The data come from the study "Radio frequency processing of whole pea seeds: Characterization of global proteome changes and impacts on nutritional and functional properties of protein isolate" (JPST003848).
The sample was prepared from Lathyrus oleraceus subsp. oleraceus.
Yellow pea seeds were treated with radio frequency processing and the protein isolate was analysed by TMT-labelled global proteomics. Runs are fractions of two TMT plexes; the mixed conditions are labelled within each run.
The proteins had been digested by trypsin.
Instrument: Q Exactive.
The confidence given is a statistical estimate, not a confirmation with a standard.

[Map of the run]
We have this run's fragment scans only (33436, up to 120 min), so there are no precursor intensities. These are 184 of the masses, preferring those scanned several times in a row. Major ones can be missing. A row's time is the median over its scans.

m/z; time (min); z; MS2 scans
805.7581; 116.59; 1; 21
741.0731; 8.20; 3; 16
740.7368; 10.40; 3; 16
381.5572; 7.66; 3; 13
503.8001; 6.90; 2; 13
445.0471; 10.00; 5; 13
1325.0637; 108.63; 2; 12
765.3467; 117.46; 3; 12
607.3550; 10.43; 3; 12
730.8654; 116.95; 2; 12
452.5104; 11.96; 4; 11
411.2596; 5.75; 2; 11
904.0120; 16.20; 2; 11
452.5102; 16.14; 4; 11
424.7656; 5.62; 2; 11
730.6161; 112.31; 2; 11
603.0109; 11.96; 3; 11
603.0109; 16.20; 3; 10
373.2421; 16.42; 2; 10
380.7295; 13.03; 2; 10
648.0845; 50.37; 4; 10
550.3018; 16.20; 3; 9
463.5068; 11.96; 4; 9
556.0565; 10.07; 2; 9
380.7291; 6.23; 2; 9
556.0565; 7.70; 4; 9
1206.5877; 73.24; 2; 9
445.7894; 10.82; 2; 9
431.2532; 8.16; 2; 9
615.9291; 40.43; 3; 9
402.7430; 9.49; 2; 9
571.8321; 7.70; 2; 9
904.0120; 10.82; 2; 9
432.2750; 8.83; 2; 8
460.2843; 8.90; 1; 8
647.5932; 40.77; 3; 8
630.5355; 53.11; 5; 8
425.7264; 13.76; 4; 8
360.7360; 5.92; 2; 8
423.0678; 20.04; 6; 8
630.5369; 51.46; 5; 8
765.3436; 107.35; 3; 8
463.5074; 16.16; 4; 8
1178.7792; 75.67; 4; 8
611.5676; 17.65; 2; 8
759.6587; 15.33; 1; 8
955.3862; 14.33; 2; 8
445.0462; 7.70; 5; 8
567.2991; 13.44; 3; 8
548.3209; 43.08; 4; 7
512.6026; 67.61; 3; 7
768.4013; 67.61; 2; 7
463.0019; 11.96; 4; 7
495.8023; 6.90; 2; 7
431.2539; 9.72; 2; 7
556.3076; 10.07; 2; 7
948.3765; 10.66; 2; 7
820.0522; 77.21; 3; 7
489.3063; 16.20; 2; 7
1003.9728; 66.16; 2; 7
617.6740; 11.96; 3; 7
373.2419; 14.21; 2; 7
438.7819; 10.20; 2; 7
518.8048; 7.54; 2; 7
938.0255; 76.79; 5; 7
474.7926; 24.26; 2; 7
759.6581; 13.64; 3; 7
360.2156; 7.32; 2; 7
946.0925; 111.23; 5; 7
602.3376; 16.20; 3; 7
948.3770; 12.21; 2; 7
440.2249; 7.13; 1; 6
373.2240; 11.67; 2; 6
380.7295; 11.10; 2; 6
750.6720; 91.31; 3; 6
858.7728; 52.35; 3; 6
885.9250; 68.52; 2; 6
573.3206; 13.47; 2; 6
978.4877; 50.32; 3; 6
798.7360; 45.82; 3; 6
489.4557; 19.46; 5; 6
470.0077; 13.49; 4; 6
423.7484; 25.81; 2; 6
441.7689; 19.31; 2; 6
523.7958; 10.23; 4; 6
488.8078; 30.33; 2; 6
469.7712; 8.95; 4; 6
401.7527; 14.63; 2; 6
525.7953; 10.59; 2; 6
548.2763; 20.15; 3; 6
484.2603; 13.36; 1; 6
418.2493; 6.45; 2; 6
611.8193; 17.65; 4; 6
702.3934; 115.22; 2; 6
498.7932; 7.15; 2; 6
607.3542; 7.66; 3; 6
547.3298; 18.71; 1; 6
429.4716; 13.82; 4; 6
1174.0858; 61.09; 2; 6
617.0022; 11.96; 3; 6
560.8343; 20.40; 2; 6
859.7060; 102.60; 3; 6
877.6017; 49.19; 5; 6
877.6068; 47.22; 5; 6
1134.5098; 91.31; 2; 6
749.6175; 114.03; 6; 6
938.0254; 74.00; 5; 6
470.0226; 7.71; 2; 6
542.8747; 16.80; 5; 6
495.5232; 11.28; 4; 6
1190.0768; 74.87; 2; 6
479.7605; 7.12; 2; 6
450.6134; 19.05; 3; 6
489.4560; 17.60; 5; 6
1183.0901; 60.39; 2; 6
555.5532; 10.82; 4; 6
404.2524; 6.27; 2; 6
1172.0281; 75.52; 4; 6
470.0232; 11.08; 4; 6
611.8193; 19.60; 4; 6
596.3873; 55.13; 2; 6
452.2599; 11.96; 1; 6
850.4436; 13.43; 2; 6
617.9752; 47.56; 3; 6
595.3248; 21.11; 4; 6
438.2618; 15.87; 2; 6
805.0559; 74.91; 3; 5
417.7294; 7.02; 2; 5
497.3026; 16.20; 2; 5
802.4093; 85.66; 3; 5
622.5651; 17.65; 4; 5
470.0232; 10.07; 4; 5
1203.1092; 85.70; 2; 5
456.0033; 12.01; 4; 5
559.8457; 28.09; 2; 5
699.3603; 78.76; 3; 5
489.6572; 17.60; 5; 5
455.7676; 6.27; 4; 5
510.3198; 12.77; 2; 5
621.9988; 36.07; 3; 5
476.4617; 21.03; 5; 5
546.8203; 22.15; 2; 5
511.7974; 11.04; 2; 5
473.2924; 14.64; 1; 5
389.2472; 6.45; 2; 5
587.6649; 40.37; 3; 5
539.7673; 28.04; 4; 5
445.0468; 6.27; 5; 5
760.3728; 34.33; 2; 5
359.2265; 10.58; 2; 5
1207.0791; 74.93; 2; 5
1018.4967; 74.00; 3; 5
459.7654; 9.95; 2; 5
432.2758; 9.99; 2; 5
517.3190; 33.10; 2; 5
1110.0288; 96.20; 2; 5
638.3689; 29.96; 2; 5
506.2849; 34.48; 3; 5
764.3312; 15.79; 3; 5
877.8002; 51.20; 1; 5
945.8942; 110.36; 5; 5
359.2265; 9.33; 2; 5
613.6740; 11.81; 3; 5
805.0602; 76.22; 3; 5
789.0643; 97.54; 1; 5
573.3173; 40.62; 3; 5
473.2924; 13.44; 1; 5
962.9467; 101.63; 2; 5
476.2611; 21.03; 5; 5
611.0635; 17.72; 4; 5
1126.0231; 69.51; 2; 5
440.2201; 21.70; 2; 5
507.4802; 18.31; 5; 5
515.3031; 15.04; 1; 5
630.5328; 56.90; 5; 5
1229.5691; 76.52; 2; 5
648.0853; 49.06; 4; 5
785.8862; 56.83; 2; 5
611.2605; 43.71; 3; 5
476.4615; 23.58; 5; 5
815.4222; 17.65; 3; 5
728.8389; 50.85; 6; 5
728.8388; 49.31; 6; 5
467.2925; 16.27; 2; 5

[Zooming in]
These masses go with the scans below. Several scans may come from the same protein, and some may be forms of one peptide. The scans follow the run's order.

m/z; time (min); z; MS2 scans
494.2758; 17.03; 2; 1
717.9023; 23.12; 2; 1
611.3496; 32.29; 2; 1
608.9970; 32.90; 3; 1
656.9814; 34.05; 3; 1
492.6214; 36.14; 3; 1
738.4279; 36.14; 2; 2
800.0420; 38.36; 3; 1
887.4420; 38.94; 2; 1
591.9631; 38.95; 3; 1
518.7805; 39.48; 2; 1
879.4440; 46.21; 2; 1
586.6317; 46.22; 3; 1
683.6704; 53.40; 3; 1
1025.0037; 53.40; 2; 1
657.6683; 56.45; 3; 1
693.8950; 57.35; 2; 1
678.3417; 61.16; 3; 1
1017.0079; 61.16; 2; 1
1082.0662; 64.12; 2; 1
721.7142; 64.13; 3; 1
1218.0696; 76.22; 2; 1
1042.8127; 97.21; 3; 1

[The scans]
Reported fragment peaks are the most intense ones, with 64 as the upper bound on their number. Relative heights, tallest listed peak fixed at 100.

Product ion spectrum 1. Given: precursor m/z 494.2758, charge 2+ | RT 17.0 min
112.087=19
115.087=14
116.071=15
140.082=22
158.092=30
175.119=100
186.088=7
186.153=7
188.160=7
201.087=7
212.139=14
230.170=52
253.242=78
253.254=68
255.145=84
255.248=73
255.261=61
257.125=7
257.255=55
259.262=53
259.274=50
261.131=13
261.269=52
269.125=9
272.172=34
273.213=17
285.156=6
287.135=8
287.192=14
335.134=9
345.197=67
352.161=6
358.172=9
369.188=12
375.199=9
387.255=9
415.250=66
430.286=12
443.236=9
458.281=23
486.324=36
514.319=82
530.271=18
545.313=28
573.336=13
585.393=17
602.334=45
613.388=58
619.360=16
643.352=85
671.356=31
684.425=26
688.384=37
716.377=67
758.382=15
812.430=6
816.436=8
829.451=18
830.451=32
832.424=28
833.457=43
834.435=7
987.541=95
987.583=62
Candidate: [+229.1629]-DISGNPR
Chance of being right: 99%
Close rivals: none
Peak identities:
imm. R-NH3: 112.087
y1-NH3: 158.092
y1: 175.119
cleaved tag: 230.170
y2-NH3: 255.145
y5-NH3 2+: 257.125
GNP internal: 269.125
y2: 272.172
b1: 345.197
y3-NH3: 369.188
a2: 430.286
y4: 443.236
b2: 458.281
y5: 530.271
b3: 545.313
b4: 602.334
y6: 643.352
a5: 688.384
b5: 716.377
prec: 987.541
Another precursor seems to contribute: [+229.1629]-GQVVAER, 2+, precursor 494.29. Ions: y3 375.199, b2 415.250, b3 514.319, y5 573.336, b4 613.388, b5 684.425

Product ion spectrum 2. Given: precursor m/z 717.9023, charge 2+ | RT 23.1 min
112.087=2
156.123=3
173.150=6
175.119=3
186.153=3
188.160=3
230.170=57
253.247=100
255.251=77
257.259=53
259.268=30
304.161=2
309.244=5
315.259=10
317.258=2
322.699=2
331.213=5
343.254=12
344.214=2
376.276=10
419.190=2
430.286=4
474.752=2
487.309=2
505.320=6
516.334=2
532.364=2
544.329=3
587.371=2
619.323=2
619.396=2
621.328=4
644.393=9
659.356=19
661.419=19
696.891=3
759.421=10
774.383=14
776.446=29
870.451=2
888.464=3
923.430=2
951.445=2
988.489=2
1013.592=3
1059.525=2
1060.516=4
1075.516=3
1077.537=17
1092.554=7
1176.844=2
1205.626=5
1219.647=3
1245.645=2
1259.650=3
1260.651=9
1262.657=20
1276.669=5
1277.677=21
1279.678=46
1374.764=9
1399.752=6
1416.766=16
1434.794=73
Candidate: [+229.1629]-LSNDDREK[+229.1629]
Chance of being right: 99%
Close rivals: none
Peak identities:
imm. R-NH3: 112.087
cleaved tag: 230.170
a1: 315.259
b1: 343.254
y1: 376.276
b2: 430.286
y2-H2O: 487.309
y2: 505.320
a3: 516.334
b3: 544.329
y3-NH3: 644.393
b4: 659.356
y3: 661.419
y4-NH3: 759.421
b5: 774.383
y4: 776.446
y6-NH3: 988.489
b7: 1059.525
y7-NH3: 1075.516
y7: 1092.554
prec: 1434.794

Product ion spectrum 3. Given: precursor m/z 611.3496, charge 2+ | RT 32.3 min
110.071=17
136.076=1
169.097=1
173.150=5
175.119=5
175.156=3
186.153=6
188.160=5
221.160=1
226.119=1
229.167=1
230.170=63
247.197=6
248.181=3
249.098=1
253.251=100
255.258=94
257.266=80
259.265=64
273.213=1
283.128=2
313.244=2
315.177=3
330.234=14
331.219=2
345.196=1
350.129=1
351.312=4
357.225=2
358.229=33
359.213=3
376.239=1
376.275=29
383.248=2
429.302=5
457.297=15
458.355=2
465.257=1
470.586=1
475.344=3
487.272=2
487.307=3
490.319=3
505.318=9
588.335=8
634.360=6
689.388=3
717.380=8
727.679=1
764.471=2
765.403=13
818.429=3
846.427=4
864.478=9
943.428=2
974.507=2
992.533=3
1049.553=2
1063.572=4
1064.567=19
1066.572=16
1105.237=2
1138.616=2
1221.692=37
Candidate: [+229.1629]-AGVYN[-17.0265]EK[+229.1629]
Chance of being right: 40%
Close rivals: none
Peak identities:
imm. Y: 136.076
cleaved tag: 230.170
a1: 273.213
a2: 330.234
b2: 358.229
y1: 376.275
a3: 429.302
b3: 457.297
y2-H2O: 487.307
y2: 505.318
a5: 689.388
b5: 717.380
y4: 765.403
a6: 818.429
b6: 846.427
y5: 864.478
prec: 1221.692

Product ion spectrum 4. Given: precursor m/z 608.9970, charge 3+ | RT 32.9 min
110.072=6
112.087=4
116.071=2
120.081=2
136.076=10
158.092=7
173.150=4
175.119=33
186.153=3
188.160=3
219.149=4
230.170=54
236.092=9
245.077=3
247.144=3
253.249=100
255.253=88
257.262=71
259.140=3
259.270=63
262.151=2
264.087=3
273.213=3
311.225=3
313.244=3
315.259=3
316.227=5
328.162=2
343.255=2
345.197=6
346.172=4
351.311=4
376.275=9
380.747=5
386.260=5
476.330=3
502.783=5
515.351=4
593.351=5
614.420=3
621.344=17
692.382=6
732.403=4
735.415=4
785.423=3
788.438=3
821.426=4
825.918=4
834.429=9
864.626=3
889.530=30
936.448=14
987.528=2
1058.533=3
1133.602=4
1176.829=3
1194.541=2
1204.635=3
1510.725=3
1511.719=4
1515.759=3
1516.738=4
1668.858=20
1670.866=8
Candidate: [+229.1629]-YK[+100.0160]AEDEEVK[+229.1629]R
Chance of being right: 90%
Close rivals: none
Peak identities:
imm. R-NH3: 112.087
imm. Y: 136.076
y1-NH3: 158.092
y1: 175.119
cleaved tag: 230.170
y3 2+: 316.227
y4 2+: 380.747
y6 2+: 502.783
y2-NH3: 515.351
a2: 593.351
y3-NH3: 614.420
b2: 621.344
b3: 692.382
b4: 821.426
y5: 889.530
b5: 936.448
y6-NH3: 987.528
y7: 1133.602
b7: 1194.541
y8: 1204.635

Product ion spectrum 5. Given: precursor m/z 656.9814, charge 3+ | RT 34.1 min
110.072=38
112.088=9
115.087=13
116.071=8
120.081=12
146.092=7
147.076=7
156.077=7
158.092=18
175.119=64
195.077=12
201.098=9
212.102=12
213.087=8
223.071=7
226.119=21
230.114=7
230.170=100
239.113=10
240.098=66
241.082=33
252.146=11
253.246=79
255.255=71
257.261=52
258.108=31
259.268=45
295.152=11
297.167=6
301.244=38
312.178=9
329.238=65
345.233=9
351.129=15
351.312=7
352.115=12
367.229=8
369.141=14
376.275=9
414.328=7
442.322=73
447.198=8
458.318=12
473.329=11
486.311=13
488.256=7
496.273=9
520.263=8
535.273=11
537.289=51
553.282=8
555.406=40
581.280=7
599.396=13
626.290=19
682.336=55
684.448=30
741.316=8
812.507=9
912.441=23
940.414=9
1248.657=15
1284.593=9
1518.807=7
Candidate: [+229.1629]-HEADFTVAQDGSGSYR
Chance of being right: 90%
Close rivals: none
Peak identities:
imm. H: 110.072
imm. R-NH3: 112.088
imm. F: 120.081
y1-NH3: 158.092
y1: 175.119
cleaved tag: 230.170
b1: 367.229
b2: 496.273
y6: 626.290
b4: 682.336
y7: 741.316
b6-H2O: 912.441
y9: 940.414

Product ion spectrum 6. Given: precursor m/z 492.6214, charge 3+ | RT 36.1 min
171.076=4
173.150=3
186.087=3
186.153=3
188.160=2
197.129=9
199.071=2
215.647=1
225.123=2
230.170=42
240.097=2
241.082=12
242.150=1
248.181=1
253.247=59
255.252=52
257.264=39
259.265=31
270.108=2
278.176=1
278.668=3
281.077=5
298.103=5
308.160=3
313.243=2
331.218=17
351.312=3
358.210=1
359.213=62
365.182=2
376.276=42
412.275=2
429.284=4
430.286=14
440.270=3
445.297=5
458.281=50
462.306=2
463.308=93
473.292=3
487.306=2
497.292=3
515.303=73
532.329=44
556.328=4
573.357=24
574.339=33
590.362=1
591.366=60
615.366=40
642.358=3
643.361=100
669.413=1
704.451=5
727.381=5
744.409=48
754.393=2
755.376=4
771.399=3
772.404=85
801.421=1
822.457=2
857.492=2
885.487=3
Candidate: [+229.1629]-EVGQEIQSK[+229.1629]
Chance of being right: 99%
Close rivals: none
Peak identities:
GQ internal: 186.087
cleaved tag: 230.170
IQ internal: 242.150
a1: 331.218
b1: 359.213
y1: 376.276
a2: 430.286
b2-H2O: 440.270
y2-H2O: 445.297
b2: 458.281
y2: 463.308
a3: 487.306
b3-H2O: 497.292
b3: 515.303
y3-H2O: 573.357
y3-NH3: 574.339
y3: 591.366
a4: 615.366
b4: 643.361
y4: 704.451
a5: 744.409
b5-H2O: 754.393
b5-NH3: 755.376
b5: 772.404
a6: 857.492
b6: 885.487

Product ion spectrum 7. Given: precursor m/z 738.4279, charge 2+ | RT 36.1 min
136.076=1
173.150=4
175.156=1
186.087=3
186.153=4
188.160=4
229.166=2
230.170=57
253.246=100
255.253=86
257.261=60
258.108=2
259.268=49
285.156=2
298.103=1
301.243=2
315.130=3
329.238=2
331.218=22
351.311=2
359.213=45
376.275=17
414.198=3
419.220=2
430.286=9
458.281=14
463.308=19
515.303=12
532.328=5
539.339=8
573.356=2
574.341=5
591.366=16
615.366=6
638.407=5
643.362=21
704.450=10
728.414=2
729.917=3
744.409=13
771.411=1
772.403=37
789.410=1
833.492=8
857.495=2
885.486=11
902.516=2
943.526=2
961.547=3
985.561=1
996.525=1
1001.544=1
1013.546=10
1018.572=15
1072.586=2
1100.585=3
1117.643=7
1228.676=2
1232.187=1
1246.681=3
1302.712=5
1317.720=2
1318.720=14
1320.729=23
The same neutral mass as scan 6, in a different charge state and at about the same time. Recurring here: scan 6's b3, b4, b5, b6, y1, y2, y3 and y4.
Candidate: [+229.1629]-EVGQEIQSK[+229.1629]
Chance of being right: 99%
Close rivals: none
Peak identities:
cleaved tag: 230.170
VGQ internal: 285.156
GQE internal: 315.130
a1: 331.218
b1: 359.213
y1: 376.275
VGQE internal: 414.198
a2: 430.286
b2: 458.281
y2: 463.308
b3: 515.303
y3-H2O: 573.356
y3-NH3: 574.341
y3: 591.366
a4: 615.366
b4: 643.362
y4: 704.450
prec-NH3 2+: 729.917
a5: 744.409
b5: 772.403
y5: 833.492
a6: 857.495
b6: 885.486
y6: 961.547
b7-NH3: 996.525
y7-NH3: 1001.544
b7: 1013.546
y7: 1018.572
a8: 1072.586
b8: 1100.585
y8: 1117.643

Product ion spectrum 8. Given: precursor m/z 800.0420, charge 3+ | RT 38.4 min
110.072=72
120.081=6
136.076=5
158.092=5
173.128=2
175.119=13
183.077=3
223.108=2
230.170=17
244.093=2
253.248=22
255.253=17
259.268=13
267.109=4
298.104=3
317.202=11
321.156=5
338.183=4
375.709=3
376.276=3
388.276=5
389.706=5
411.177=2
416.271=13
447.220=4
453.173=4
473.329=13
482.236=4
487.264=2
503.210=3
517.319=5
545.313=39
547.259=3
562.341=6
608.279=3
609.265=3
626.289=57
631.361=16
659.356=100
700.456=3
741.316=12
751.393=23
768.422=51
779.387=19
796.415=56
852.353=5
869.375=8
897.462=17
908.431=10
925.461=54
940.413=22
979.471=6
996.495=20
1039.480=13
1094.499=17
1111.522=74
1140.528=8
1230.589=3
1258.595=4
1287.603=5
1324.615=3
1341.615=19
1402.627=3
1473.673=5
Compared with scan 5, the neutral mass is about 429.18 Da heavier. Shared peaks include scan 5's y1, y6, y7 and y9. Moved by the same mass: scan 5's b1 to 796.415 (b5 here), b2 to 925.461 (b6 here), b4 to 1111.522 (b8 here).
Candidate: [+229.1629]-SVENHEADFTVAQDGSGSYR
Chance of being right: 99%
Close rivals: none
Peak identities:
imm. H: 110.072
imm. F: 120.081
imm. Y: 136.076
y1-NH3: 158.092
y1: 175.119
cleaved tag: 230.170
EN internal: 244.093
HE internal: 267.109
b1: 317.202
y2-NH3: 321.156
y2: 338.183
a2: 388.276
b5-H2O 2+: 389.706
b2: 416.271
HEAD internal: 453.173
y4: 482.236
a3: 517.319
b3: 545.313
b8-H2O 2+: 547.259
y6-H2O: 608.279
y6-NH3: 609.265
y6: 626.289
a4: 631.361
b4: 659.356
y7: 741.316
a5: 768.422
b5-NH3: 779.387
b5: 796.415
y8-NH3: 852.353
y8: 869.375
a6: 897.462
b6-NH3: 908.431
b6: 925.461
y9: 940.413
b7-NH3: 979.471
b7: 996.495
y10: 1039.480
b8-NH3: 1094.499
b8: 1111.522
y11: 1140.528
a9: 1230.589
b9: 1258.595
y12: 1287.603
y13: 1402.627
y14: 1473.673

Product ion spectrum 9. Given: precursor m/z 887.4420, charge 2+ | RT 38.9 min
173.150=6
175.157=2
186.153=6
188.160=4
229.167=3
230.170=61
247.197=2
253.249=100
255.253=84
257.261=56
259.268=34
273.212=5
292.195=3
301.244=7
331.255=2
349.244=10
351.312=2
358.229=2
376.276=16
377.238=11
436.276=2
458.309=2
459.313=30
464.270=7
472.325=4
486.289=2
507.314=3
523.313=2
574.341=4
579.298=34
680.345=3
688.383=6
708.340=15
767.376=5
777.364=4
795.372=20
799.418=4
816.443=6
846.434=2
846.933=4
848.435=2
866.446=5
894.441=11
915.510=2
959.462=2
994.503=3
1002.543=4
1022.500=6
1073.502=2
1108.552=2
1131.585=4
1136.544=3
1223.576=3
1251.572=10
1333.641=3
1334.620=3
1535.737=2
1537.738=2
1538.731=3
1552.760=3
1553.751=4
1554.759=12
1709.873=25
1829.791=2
Candidate: [+229.1629]-FSDESVQNDM[+15.9949]K[+229.1629]
Chance of being right: 99%
Close rivals: none
Peak identities:
cleaved tag: 230.170
a1: 349.244
y1: 376.276
b1: 377.238
a2: 436.276
y2-CH4SO: 459.313
b2: 464.270
y2: 523.313
y3-CH4SO: 574.341
b3: 579.298
a4: 680.345
y4-CH4SO: 688.383
b4: 708.340
a5: 767.376
b5-H2O: 777.364
b5: 795.372
y5-CH4SO: 816.443
a6: 866.446
b6: 894.441
y6-CH4SO: 915.510
a7: 994.503
y7-CH4SO: 1002.543
b7: 1022.500
a8: 1108.552
y8-CH4SO: 1131.585
b8: 1136.544
a9: 1223.576
b9: 1251.572
y10-CH4SO: 1333.641

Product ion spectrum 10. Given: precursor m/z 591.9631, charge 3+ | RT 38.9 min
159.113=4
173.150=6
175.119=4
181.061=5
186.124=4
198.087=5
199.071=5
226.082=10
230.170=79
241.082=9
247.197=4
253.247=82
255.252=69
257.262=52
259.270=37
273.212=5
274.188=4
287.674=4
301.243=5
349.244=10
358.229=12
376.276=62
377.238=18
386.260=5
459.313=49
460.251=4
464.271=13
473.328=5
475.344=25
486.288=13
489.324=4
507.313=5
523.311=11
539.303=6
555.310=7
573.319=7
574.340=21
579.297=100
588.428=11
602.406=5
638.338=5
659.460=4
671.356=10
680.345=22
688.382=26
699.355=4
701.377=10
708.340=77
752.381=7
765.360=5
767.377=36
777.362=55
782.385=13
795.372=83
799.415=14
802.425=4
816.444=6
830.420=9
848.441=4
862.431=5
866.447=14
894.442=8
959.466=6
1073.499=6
The same neutral mass as scan 9, in a different charge state and at about the same time. The peaks in common include that scan's b1, b2, b3, b4, b5, b6, y1 and y2.
Candidate: [+229.1629]-FSDESVQNDM[+15.9949]K[+229.1629]
Chance of being right: 99%
Close rivals: none
Peak identities:
cleaved tag: 230.170
a1: 349.244
y1: 376.276
b1: 377.238
y2-CH4SO: 459.313
b2: 464.271
y2: 523.311
y3-CH4SO: 574.340
b3: 579.297
y3: 638.338
a4: 680.345
y4-CH4SO: 688.382
b4: 708.340
y4: 752.381
a5: 767.377
b5-H2O: 777.362
b5: 795.372
y5-CH4SO: 816.444
y5-H2O: 862.431
a6: 866.447
b6: 894.442

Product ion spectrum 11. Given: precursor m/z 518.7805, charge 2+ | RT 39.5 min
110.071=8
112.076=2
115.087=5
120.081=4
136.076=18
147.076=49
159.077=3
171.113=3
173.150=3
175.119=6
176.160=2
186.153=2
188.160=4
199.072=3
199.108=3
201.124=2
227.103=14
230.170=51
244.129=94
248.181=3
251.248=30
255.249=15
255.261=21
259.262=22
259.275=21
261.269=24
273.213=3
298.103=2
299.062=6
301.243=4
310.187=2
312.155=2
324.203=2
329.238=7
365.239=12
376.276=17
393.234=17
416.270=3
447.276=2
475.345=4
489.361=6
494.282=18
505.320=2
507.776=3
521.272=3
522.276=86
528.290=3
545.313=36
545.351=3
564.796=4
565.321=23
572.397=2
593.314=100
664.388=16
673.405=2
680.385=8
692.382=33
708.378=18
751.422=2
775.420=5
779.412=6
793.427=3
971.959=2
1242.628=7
Candidate: [+229.1629]-YEAVTPQ
Chance of being right: 98%
Close rivals: none
Peak identities:
imm. Y: 136.076
y1: 147.076
AV internal: 171.113
TP internal: 199.108
VT internal: 201.124
y2-NH3: 227.103
cleaved tag: 230.170
y2: 244.129
a1: 365.239
b1: 393.234
a2: 494.282
b2: 522.276
a3: 565.321
b3: 593.314
a4: 664.388
b4: 692.382
b5-H2O: 775.420
b5: 793.427

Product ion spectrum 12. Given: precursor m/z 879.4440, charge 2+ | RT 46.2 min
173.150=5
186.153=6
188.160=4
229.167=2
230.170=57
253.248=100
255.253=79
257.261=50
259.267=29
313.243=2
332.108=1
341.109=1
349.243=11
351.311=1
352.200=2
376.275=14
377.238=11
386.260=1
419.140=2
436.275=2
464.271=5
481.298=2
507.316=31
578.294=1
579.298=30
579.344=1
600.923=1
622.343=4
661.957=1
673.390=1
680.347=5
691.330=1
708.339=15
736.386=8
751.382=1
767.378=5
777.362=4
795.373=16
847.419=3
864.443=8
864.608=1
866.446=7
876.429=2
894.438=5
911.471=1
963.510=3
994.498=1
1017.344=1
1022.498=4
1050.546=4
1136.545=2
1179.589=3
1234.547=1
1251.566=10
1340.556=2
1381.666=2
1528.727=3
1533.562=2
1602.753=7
Compared with scan 10, this peptide measures about 15.99 Da lighter. Shared peaks include scan 10's b1, b2, b3, b4, b5, b6 and y1. Moved by the same mass: scan 10's y2 to 507.316, y3 to 622.343, y4 to 736.386.
Candidate: [+229.1629]-FSDESVQNDMK[+229.1629]
Chance of being right: 99%
Close rivals: none
Peak identities:
cleaved tag: 230.170
SDE internal: 332.108
a1: 349.243
y1: 376.275
b1: 377.238
SDES internal: 419.140
a2: 436.275
b2: 464.271
y2: 507.316
b3: 579.298
y3: 622.343
a4: 680.347
y10 2+: 691.330
b4: 708.339
y4: 736.386
a5: 767.378
b5-H2O: 777.362
b5: 795.373
y5-NH3: 847.419
y5: 864.443
a6: 866.446
b6-H2O: 876.429
b6: 894.438
y6: 963.510
a7: 994.498
b7: 1022.498
y7: 1050.546
b8: 1136.545
y8: 1179.589
b9-NH3: 1234.547
b9: 1251.566

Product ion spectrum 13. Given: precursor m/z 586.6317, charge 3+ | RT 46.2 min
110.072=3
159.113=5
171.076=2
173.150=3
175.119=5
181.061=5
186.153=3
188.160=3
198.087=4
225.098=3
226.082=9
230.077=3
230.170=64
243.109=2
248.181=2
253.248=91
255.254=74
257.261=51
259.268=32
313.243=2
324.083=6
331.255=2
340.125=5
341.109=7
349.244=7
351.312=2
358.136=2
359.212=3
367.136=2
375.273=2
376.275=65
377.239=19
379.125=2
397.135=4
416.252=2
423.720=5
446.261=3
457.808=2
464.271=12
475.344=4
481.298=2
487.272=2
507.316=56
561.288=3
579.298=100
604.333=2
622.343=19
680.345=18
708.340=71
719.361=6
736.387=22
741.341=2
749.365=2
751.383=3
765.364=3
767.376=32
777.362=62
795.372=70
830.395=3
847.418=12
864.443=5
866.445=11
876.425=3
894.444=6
The same neutral mass as scan 12, in a different charge state and at about the same time. Recurring here: scan 12's b4, b5, b6, y1, y2, y3, y4 and y5.
Candidate: [+229.1629]-FSDESVQNDMK[+229.1629]
Chance of being right: 99%
Close rivals: none
Peak identities:
ND internal: 230.077
cleaved tag: 230.170
QN internal: 243.109
a1: 349.244
QND internal: 358.136
y1: 376.275
b1: 377.239
y5-H2O 2+: 423.720
b2-H2O: 446.261
b2: 464.271
y2: 507.316
b3-H2O: 561.288
b3: 579.298
y3-H2O: 604.333
y3: 622.343
a4: 680.345
b4: 708.340
y4-NH3: 719.361
y4: 736.387
a5: 767.376
b5-H2O: 777.362
b5: 795.372
y5-NH3: 847.418
y5: 864.443
a6: 866.445
b6-H2O: 876.425
b6: 894.444

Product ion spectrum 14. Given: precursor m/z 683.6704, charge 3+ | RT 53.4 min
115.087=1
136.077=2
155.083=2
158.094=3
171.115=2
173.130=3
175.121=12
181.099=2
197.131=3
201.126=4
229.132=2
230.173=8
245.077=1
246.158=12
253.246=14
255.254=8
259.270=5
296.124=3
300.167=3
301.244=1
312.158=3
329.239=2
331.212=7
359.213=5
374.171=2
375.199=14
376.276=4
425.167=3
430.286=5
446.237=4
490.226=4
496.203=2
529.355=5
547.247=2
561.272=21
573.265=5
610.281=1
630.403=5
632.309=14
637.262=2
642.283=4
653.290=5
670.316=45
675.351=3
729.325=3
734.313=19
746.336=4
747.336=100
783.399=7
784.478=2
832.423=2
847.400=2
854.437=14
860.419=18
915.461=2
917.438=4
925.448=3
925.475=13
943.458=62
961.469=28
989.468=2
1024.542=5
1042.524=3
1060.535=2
Candidate: [+229.1629]-ESDADITVAALPM[+15.9949]DEAR
Chance of being right: 99%
Close rivals: none
Peak identities:
y1-NH3: 158.094
y1: 175.121
y2-NH3: 229.132
cleaved tag: 230.173
DE internal: 245.077
y2: 246.158
b1: 359.213
y3: 375.199
y4: 490.226
b3: 561.272
y5-CH4SO: 573.265
b4: 632.309
y5: 637.262
y6-CH4SO: 670.316
b5-H2O: 729.325
y6: 734.313
b5: 747.336
y7-CH4SO: 783.399
a6: 832.423
y7: 847.400
y8-CH4SO: 854.437
b6: 860.419
y9-CH4SO: 925.475
b7-H2O: 943.458
b7: 961.469
y9: 989.468
y10-CH4SO: 1024.542
b8-H2O: 1042.524
b8: 1060.535

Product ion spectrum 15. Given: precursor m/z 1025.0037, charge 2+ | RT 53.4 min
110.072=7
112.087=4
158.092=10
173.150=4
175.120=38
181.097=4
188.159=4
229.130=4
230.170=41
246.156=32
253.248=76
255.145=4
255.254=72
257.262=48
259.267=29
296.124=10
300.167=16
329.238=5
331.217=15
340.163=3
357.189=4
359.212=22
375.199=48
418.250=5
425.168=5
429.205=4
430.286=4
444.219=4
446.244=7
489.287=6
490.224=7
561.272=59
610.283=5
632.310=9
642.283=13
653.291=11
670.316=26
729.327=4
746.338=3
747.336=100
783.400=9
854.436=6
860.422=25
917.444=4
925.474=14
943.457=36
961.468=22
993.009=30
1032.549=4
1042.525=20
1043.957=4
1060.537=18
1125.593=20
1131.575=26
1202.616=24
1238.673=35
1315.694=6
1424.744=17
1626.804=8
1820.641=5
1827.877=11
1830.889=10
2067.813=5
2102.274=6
The same neutral mass as scan 14, in a different charge state and at about the same time. Shared peaks include scan 14's b5, b6, b7, b8, y1, y2, y3 and y4.
Candidate: [+229.1629]-ESDADITVAALPM[+15.9949]DEAR
Chance of being right: 99%
Close rivals: none
Peak identities:
imm. R-NH3: 112.087
y1-NH3: 158.092
y1: 175.120
y2-NH3: 229.130
cleaved tag: 230.170
y2: 246.156
a1: 331.217
y3-H2O: 357.189
b1: 359.212
y3: 375.199
a2: 418.250
b2: 446.244
y4: 490.224
b3: 561.272
b4: 632.310
y6-CH4SO: 670.316
b5-H2O: 729.327
b5: 747.336
y7-CH4SO: 783.400
y8-CH4SO: 854.436
b6: 860.422
y9-CH4SO: 925.474
b7-H2O: 943.457
b7: 961.468
prec-CH4SO 2+: 993.009
b8-H2O: 1042.525
b8: 1060.537
y11-CH4SO: 1125.593
b9: 1131.575
b10: 1202.616
y12-CH4SO: 1238.673
b11: 1315.694
y14-CH4SO: 1424.744
y16-CH4SO: 1626.804

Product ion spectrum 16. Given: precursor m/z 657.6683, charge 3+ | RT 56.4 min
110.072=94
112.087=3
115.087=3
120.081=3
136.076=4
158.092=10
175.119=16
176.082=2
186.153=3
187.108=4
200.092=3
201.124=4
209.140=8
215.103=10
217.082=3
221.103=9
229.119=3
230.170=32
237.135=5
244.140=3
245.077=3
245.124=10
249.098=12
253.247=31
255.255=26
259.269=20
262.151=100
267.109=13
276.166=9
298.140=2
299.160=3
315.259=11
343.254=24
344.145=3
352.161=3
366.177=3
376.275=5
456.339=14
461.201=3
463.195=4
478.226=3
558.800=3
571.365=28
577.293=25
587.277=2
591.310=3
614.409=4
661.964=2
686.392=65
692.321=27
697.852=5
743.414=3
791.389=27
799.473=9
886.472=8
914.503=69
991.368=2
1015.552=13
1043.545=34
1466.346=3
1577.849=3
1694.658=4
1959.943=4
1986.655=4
Candidate: [+229.1629]-LIDDLDEHVDVTDSR
Chance of being right: 99%
Close rivals: none
Peak identities:
imm. H: 110.072
imm. R-NH3: 112.087
y1-NH3: 158.092
y1: 175.119
VD-CO internal: 187.108
VT internal: 201.124
HV-CO internal: 209.140
VD internal: 215.103
TD internal: 217.082
ID internal: 229.119
cleaved tag: 230.170
HV internal: 237.135
y2-H2O: 244.140
DE internal: 245.077
y2-NH3: 245.124
EH-H2O internal: 249.098
y2: 262.151
EH internal: 267.109
a1: 315.259
b1: 343.254
IDD internal: 344.145
HVD internal: 352.161
EHV internal: 366.177
b2: 456.339
y4-NH3: 461.201
y4: 478.226
b3: 571.365
y5: 577.293
b4: 686.392
y6: 692.321
b10 2+: 697.852
y7: 791.389
b5: 799.473
b6: 914.503
a7: 1015.552
b7: 1043.545

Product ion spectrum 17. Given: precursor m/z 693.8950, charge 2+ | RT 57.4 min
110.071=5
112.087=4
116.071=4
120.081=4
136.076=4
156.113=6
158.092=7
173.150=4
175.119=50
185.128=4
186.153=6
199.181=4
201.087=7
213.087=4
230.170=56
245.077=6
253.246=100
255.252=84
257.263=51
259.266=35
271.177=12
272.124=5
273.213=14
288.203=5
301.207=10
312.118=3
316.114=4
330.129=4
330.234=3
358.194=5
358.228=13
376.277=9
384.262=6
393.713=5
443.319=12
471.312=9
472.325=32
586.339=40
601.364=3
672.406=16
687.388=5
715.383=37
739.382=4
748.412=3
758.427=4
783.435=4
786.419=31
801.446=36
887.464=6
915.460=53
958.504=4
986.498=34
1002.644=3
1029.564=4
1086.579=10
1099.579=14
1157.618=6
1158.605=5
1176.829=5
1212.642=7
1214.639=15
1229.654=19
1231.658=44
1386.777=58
Candidate: [+229.1629]-AGIDEAEALIR
Chance of being right: 99%
Close rivals: none
Peak identities:
imm. R-NH3: 112.087
y1-NH3: 158.092
y1: 175.119
AL internal: 185.128
EA internal: 201.087
cleaved tag: 230.170
DE internal: 245.077
y2-NH3: 271.177
AEA internal: 272.124
a1: 273.213
y2: 288.203
b1: 301.207
EAE-H2O internal: 312.118
DEA internal: 316.114
EAE internal: 330.129
a2: 330.234
b2: 358.228
y3-NH3: 384.262
a3: 443.319
b3: 471.312
y4: 472.325
b4: 586.339
y5: 601.364
y6: 672.406
a5: 687.388
b5: 715.383
a6: 758.427
y7-H2O: 783.435
b6: 786.419
y7: 801.446
a7: 887.464
b7: 915.460
a8: 958.504
b8: 986.498
y9: 1029.564
y10: 1086.579
b9: 1099.579
prec: 1386.777

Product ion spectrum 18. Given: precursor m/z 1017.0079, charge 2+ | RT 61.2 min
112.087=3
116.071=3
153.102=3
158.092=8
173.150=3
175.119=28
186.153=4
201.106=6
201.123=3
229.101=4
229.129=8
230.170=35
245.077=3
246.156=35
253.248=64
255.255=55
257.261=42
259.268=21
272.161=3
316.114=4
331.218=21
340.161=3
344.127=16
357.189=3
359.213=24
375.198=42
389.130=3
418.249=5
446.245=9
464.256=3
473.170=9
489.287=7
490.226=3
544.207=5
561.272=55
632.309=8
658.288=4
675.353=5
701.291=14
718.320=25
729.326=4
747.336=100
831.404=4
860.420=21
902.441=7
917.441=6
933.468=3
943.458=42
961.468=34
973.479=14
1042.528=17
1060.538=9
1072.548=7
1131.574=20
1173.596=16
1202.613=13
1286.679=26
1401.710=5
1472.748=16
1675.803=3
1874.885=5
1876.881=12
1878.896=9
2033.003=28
Relative to scan 14, the neutral mass is about 15.99 Da lighter. Recurring here: scan 14's b5, b6, b7, b8, y1, y2, y3 and y4. Shifted by that mass: scan 14's y6 to 718.320, y7 to 831.404, y9 to 973.479.
Candidate: [+229.1629]-ESDADITVAALPMDEAR
Chance of being right: 99%
Close rivals: none
Peak identities:
imm. R-NH3: 112.087
y1-NH3: 158.092
y1: 175.119
PM-CO internal: 201.106
TV internal: 201.123
PM internal: 229.101
y2-NH3: 229.129
cleaved tag: 230.170
DE internal: 245.077
y2: 246.156
TVA internal: 272.161
DEA internal: 316.114
a1: 331.218
PMD internal: 344.127
y3-H2O: 357.189
b1: 359.213
y3: 375.198
SDAD internal: 389.130
a2: 418.249
b2: 446.245
PMDE internal: 473.170
y4: 490.226
PMDEA internal: 544.207
b3: 561.272
b4: 632.309
y6-NH3: 701.291
y6: 718.320
b5-H2O: 729.326
b5: 747.336
y7: 831.404
b6: 860.420
y8: 902.441
a7: 933.468
b7-H2O: 943.458
b7: 961.468
y9: 973.479
b8-H2O: 1042.528
b8: 1060.538
y10: 1072.548
b9: 1131.574
y11: 1173.596
b10: 1202.613
y12: 1286.679
y13: 1401.710
y14: 1472.748
prec: 2033.003

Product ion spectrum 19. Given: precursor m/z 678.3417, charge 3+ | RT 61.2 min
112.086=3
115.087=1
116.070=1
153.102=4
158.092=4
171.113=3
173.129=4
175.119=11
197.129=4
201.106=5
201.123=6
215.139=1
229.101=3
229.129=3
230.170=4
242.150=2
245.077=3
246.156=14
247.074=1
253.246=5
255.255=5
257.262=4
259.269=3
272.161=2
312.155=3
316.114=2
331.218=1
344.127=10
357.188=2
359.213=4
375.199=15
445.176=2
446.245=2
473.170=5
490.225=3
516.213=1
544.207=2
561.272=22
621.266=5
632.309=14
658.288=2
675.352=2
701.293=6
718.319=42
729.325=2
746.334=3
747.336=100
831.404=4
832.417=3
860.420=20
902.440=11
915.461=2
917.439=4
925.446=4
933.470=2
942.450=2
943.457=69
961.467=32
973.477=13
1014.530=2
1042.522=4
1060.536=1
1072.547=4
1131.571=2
The same neutral mass as scan 18, at another charge and at about the same time. The peaks in common include that scan's y2, y3, y4, y6, y7, y8, y9 and y10.
Candidate: [+229.1629]-ESDADITVAALPMDEAR
Chance of being right: 99%
Close rivals: none
Peak identities:
imm. R-NH3: 112.086
y1-NH3: 158.092
VA internal: 171.113
TV-CO internal: 173.129
y1: 175.119
IT-H2O internal: 197.129
PM-CO internal: 201.106
TV internal: 201.123
IT internal: 215.139
PM internal: 229.101
y2-NH3: 229.129
cleaved tag: 230.170
VAA internal: 242.150
DE internal: 245.077
y2: 246.156
MD internal: 247.074
TVA internal: 272.161
DEA internal: 316.114
a1: 331.218
PMD internal: 344.127
y3-H2O: 357.188
b1: 359.213
y3: 375.199
b2: 446.245
PMDE internal: 473.170
y4: 490.225
PMDEA internal: 544.207
b3: 561.272
y5: 621.266
b4: 632.309
y6-NH3: 701.293
y6: 718.319
b5-H2O: 729.325
b5: 747.336
y7: 831.404
b6: 860.420
y8: 902.440
a7: 933.470
b7-H2O: 943.457
b7: 961.467
y9: 973.477
b8-H2O: 1042.522
b8: 1060.536
y10: 1072.547
b9: 1131.571

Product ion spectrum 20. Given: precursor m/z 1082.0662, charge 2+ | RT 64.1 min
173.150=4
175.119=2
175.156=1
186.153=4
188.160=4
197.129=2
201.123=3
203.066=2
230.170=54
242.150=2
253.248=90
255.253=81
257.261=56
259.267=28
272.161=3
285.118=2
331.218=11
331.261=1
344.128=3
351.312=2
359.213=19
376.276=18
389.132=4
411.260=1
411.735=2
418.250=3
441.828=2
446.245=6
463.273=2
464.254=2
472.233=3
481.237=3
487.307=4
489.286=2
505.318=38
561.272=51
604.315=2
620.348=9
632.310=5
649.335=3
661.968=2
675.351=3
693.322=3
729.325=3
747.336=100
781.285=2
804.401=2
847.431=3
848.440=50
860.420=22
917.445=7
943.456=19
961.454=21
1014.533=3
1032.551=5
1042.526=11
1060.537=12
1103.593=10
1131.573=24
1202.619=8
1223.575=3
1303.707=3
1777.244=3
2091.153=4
Candidate: [+229.1629]-ESDADITVAALPMDEK[+229.1629]
Chance of being right: 99%
Close rivals: none
Peak identities:
TV internal: 201.123
SD internal: 203.066
cleaved tag: 230.170
VAA internal: 242.150
TVA internal: 272.161
a1: 331.218
PMD internal: 344.128
b1: 359.213
y1: 376.276
SDAD internal: 389.132
a2: 418.250
b2: 446.245
y2-H2O: 487.307
y2: 505.318
b3: 561.272
a4: 604.315
y3: 620.348
b4: 632.310
b5-H2O: 729.325
b5: 747.336
y5: 848.440
b6: 860.420
b7-H2O: 943.456
y7: 1032.551
b8-H2O: 1042.526
b8: 1060.537
y8: 1103.593
b9: 1131.573
b10: 1202.619
y10: 1303.707

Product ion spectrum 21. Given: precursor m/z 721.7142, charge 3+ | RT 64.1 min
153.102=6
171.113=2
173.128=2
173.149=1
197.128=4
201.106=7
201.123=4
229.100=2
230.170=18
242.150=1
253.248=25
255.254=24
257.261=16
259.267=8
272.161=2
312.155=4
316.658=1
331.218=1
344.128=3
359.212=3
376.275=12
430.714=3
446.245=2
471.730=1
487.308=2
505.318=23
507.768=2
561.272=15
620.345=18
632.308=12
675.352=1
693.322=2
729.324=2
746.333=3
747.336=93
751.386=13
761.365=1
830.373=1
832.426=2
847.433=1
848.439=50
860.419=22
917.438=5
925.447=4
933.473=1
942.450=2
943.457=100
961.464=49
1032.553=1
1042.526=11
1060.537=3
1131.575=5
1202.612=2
The same neutral mass as scan 20, in a different charge state and at about the same time. Recurring here: that scan's b8, b9, b10, y1, y2, y3, y5 and y7.
Candidate: [+229.1629]-ESDADITVAALPMDEK[+229.1629]
Chance of being right: 99%
Close rivals: none
Peak identities:
VA internal: 171.113
TV-CO internal: 173.128
PM-CO internal: 201.106
TV internal: 201.123
PM internal: 229.100
cleaved tag: 230.170
VAA internal: 242.150
TVA internal: 272.161
a1: 331.218
PMD internal: 344.128
b1: 359.212
y1: 376.275
b2: 446.245
y2-H2O: 487.308
y2: 505.318
b3: 561.272
y3: 620.345
b4: 632.308
b5-H2O: 729.324
b5: 747.336
y4: 751.386
a6: 832.426
y5: 848.439
b6: 860.419
a7: 933.473
b7-H2O: 943.457
b7: 961.464
y7: 1032.553
b8-H2O: 1042.526
b8: 1060.537
b9: 1131.575
b10: 1202.612

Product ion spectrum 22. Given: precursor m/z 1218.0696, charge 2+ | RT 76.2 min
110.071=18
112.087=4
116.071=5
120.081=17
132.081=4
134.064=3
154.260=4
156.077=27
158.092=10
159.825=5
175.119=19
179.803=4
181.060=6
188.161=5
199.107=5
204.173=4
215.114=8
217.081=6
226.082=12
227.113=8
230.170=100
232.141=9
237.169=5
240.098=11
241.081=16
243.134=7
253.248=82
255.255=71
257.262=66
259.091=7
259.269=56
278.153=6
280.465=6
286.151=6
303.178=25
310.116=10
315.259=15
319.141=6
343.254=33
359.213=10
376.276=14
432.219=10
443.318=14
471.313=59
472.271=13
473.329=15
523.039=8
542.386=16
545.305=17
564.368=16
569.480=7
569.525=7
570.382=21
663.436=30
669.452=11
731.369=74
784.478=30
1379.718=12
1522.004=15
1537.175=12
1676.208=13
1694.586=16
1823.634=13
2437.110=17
Candidate: unknown

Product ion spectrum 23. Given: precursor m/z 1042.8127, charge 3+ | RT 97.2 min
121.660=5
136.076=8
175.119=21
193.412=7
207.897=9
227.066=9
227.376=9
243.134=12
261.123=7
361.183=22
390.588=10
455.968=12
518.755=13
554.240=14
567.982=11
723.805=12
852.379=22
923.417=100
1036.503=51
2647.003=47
Candidate: [+229.1629]-SC[+45.9877]ISEGAIIEDTLLMGADYYETDADR
Chance of being right: 60%
Close rivals: none
Peak identities:
imm. Y: 136.076
y1: 175.119
IE internal: 243.134
y3: 361.183
b6: 852.379
b7: 923.417
b8: 1036.503

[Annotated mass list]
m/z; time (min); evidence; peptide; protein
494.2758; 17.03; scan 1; [+229.1629]-DISGNPR; a variant or close relative of hsp70
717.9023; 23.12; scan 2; [+229.1629]-LSNDDREK[+229.1629]; hsp70
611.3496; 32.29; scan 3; [+229.1629]-AGVYN[-17.0265]EK[+229.1629] (only a guess); Pectinesterase (A0A9D4VWF3), if the peptide is right
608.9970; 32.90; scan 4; [+229.1629]-YK[+100.0160]AEDEEVK[+229.1629]R; hsp70
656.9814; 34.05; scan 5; [+229.1629]-HEADFTVAQDGSGSYR; Pectinesterase (A0A9D4VWF3)
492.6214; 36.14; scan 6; [+229.1629]-EVGQEIQSK[+229.1629]; Oleosin (A0A9D4Y0S6)
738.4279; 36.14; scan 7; [+229.1629]-EVGQEIQSK[+229.1629]; Oleosin (A0A9D4Y0S6)
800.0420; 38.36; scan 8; [+229.1629]-SVENHEADFTVAQDGSGSYR; Pectinesterase (A0A9D4VWF3)
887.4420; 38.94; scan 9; [+229.1629]-FSDESVQNDM[+15.9949]K[+229.1629]; hsp70
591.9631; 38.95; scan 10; [+229.1629]-FSDESVQNDM[+15.9949]K[+229.1629]; hsp70
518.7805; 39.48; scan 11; [+229.1629]-YEAVTPQ; Oleosin (A0A9D4Y0S6)
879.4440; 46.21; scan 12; [+229.1629]-FSDESVQNDMK[+229.1629]; hsp70
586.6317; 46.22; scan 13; [+229.1629]-FSDESVQNDMK[+229.1629]; hsp70
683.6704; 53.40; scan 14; [+229.1629]-ESDADITVAALPM[+15.9949]DEAR; Glucose-1-phosphate adenylyltransferase (A0A9D5AFT4)
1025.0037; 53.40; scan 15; [+229.1629]-ESDADITVAALPM[+15.9949]DEAR; Glucose-1-phosphate adenylyltransferase (A0A9D5AFT4)
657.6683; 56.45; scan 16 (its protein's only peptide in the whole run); [+229.1629]-LIDDLDEHVDVTDSR; Syntaxin-52 (A0A9D4WWJ5) (rests on one peptide)
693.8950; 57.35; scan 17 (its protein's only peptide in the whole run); [+229.1629]-AGIDEAEALIR; Vesicle transport v-SNARE 13 (A0A9D4Y4F0) (rests on one peptide)
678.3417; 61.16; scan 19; [+229.1629]-ESDADITVAALPMDEAR; Glucose-1-phosphate adenylyltransferase (A0A9D5AFT4)
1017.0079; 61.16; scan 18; [+229.1629]-ESDADITVAALPMDEAR; Glucose-1-phosphate adenylyltransferase (A0A9D5AFT4)
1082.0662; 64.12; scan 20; [+229.1629]-ESDADITVAALPMDEK[+229.1629]; a variant or close relative of Glucose-1-phosphate adenylyltransferase (A0A9D5AFT4)
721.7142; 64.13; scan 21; [+229.1629]-ESDADITVAALPMDEK[+229.1629]; a variant or close relative of Glucose-1-phosphate adenylyltransferase (A0A9D5AFT4)
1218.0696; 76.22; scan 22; not assigned; -
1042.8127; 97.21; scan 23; [+229.1629]-SC[+45.9877]ISEGAIIEDTLLMGADYYETDADR (uncertain); Glucose-1-phosphate adenylyltransferase (A0A9D5AFT4), if the peptide is right

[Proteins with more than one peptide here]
- Scans 1, 2, 4, 9, 10, 12 and 13: 4 peptides of Heat shock protein hsp70 (hsp70, Q40980) or of its close relatives.
- Scans 5 and 8: 2 peptides of Pectinesterase (KIW84_076417, A0A9D4VWF3). These scans cover residues 169-188 of its 490 residues. Scan 3 may belong here too.
- Scans 6, 7 and 11: 2 peptides of Oleosin (KIW84_035287, A0A9D4Y0S6). These scans cover residues 30-36 and 181-189 of its 201 residues.
- Scans 14, 15, 18, 19, 20 and 21: 2 peptides of Glucose-1-phosphate adenylyltransferase (KIW84_053106, A0A9D5AFT4) or of its close relatives. Scan 23 may belong here too.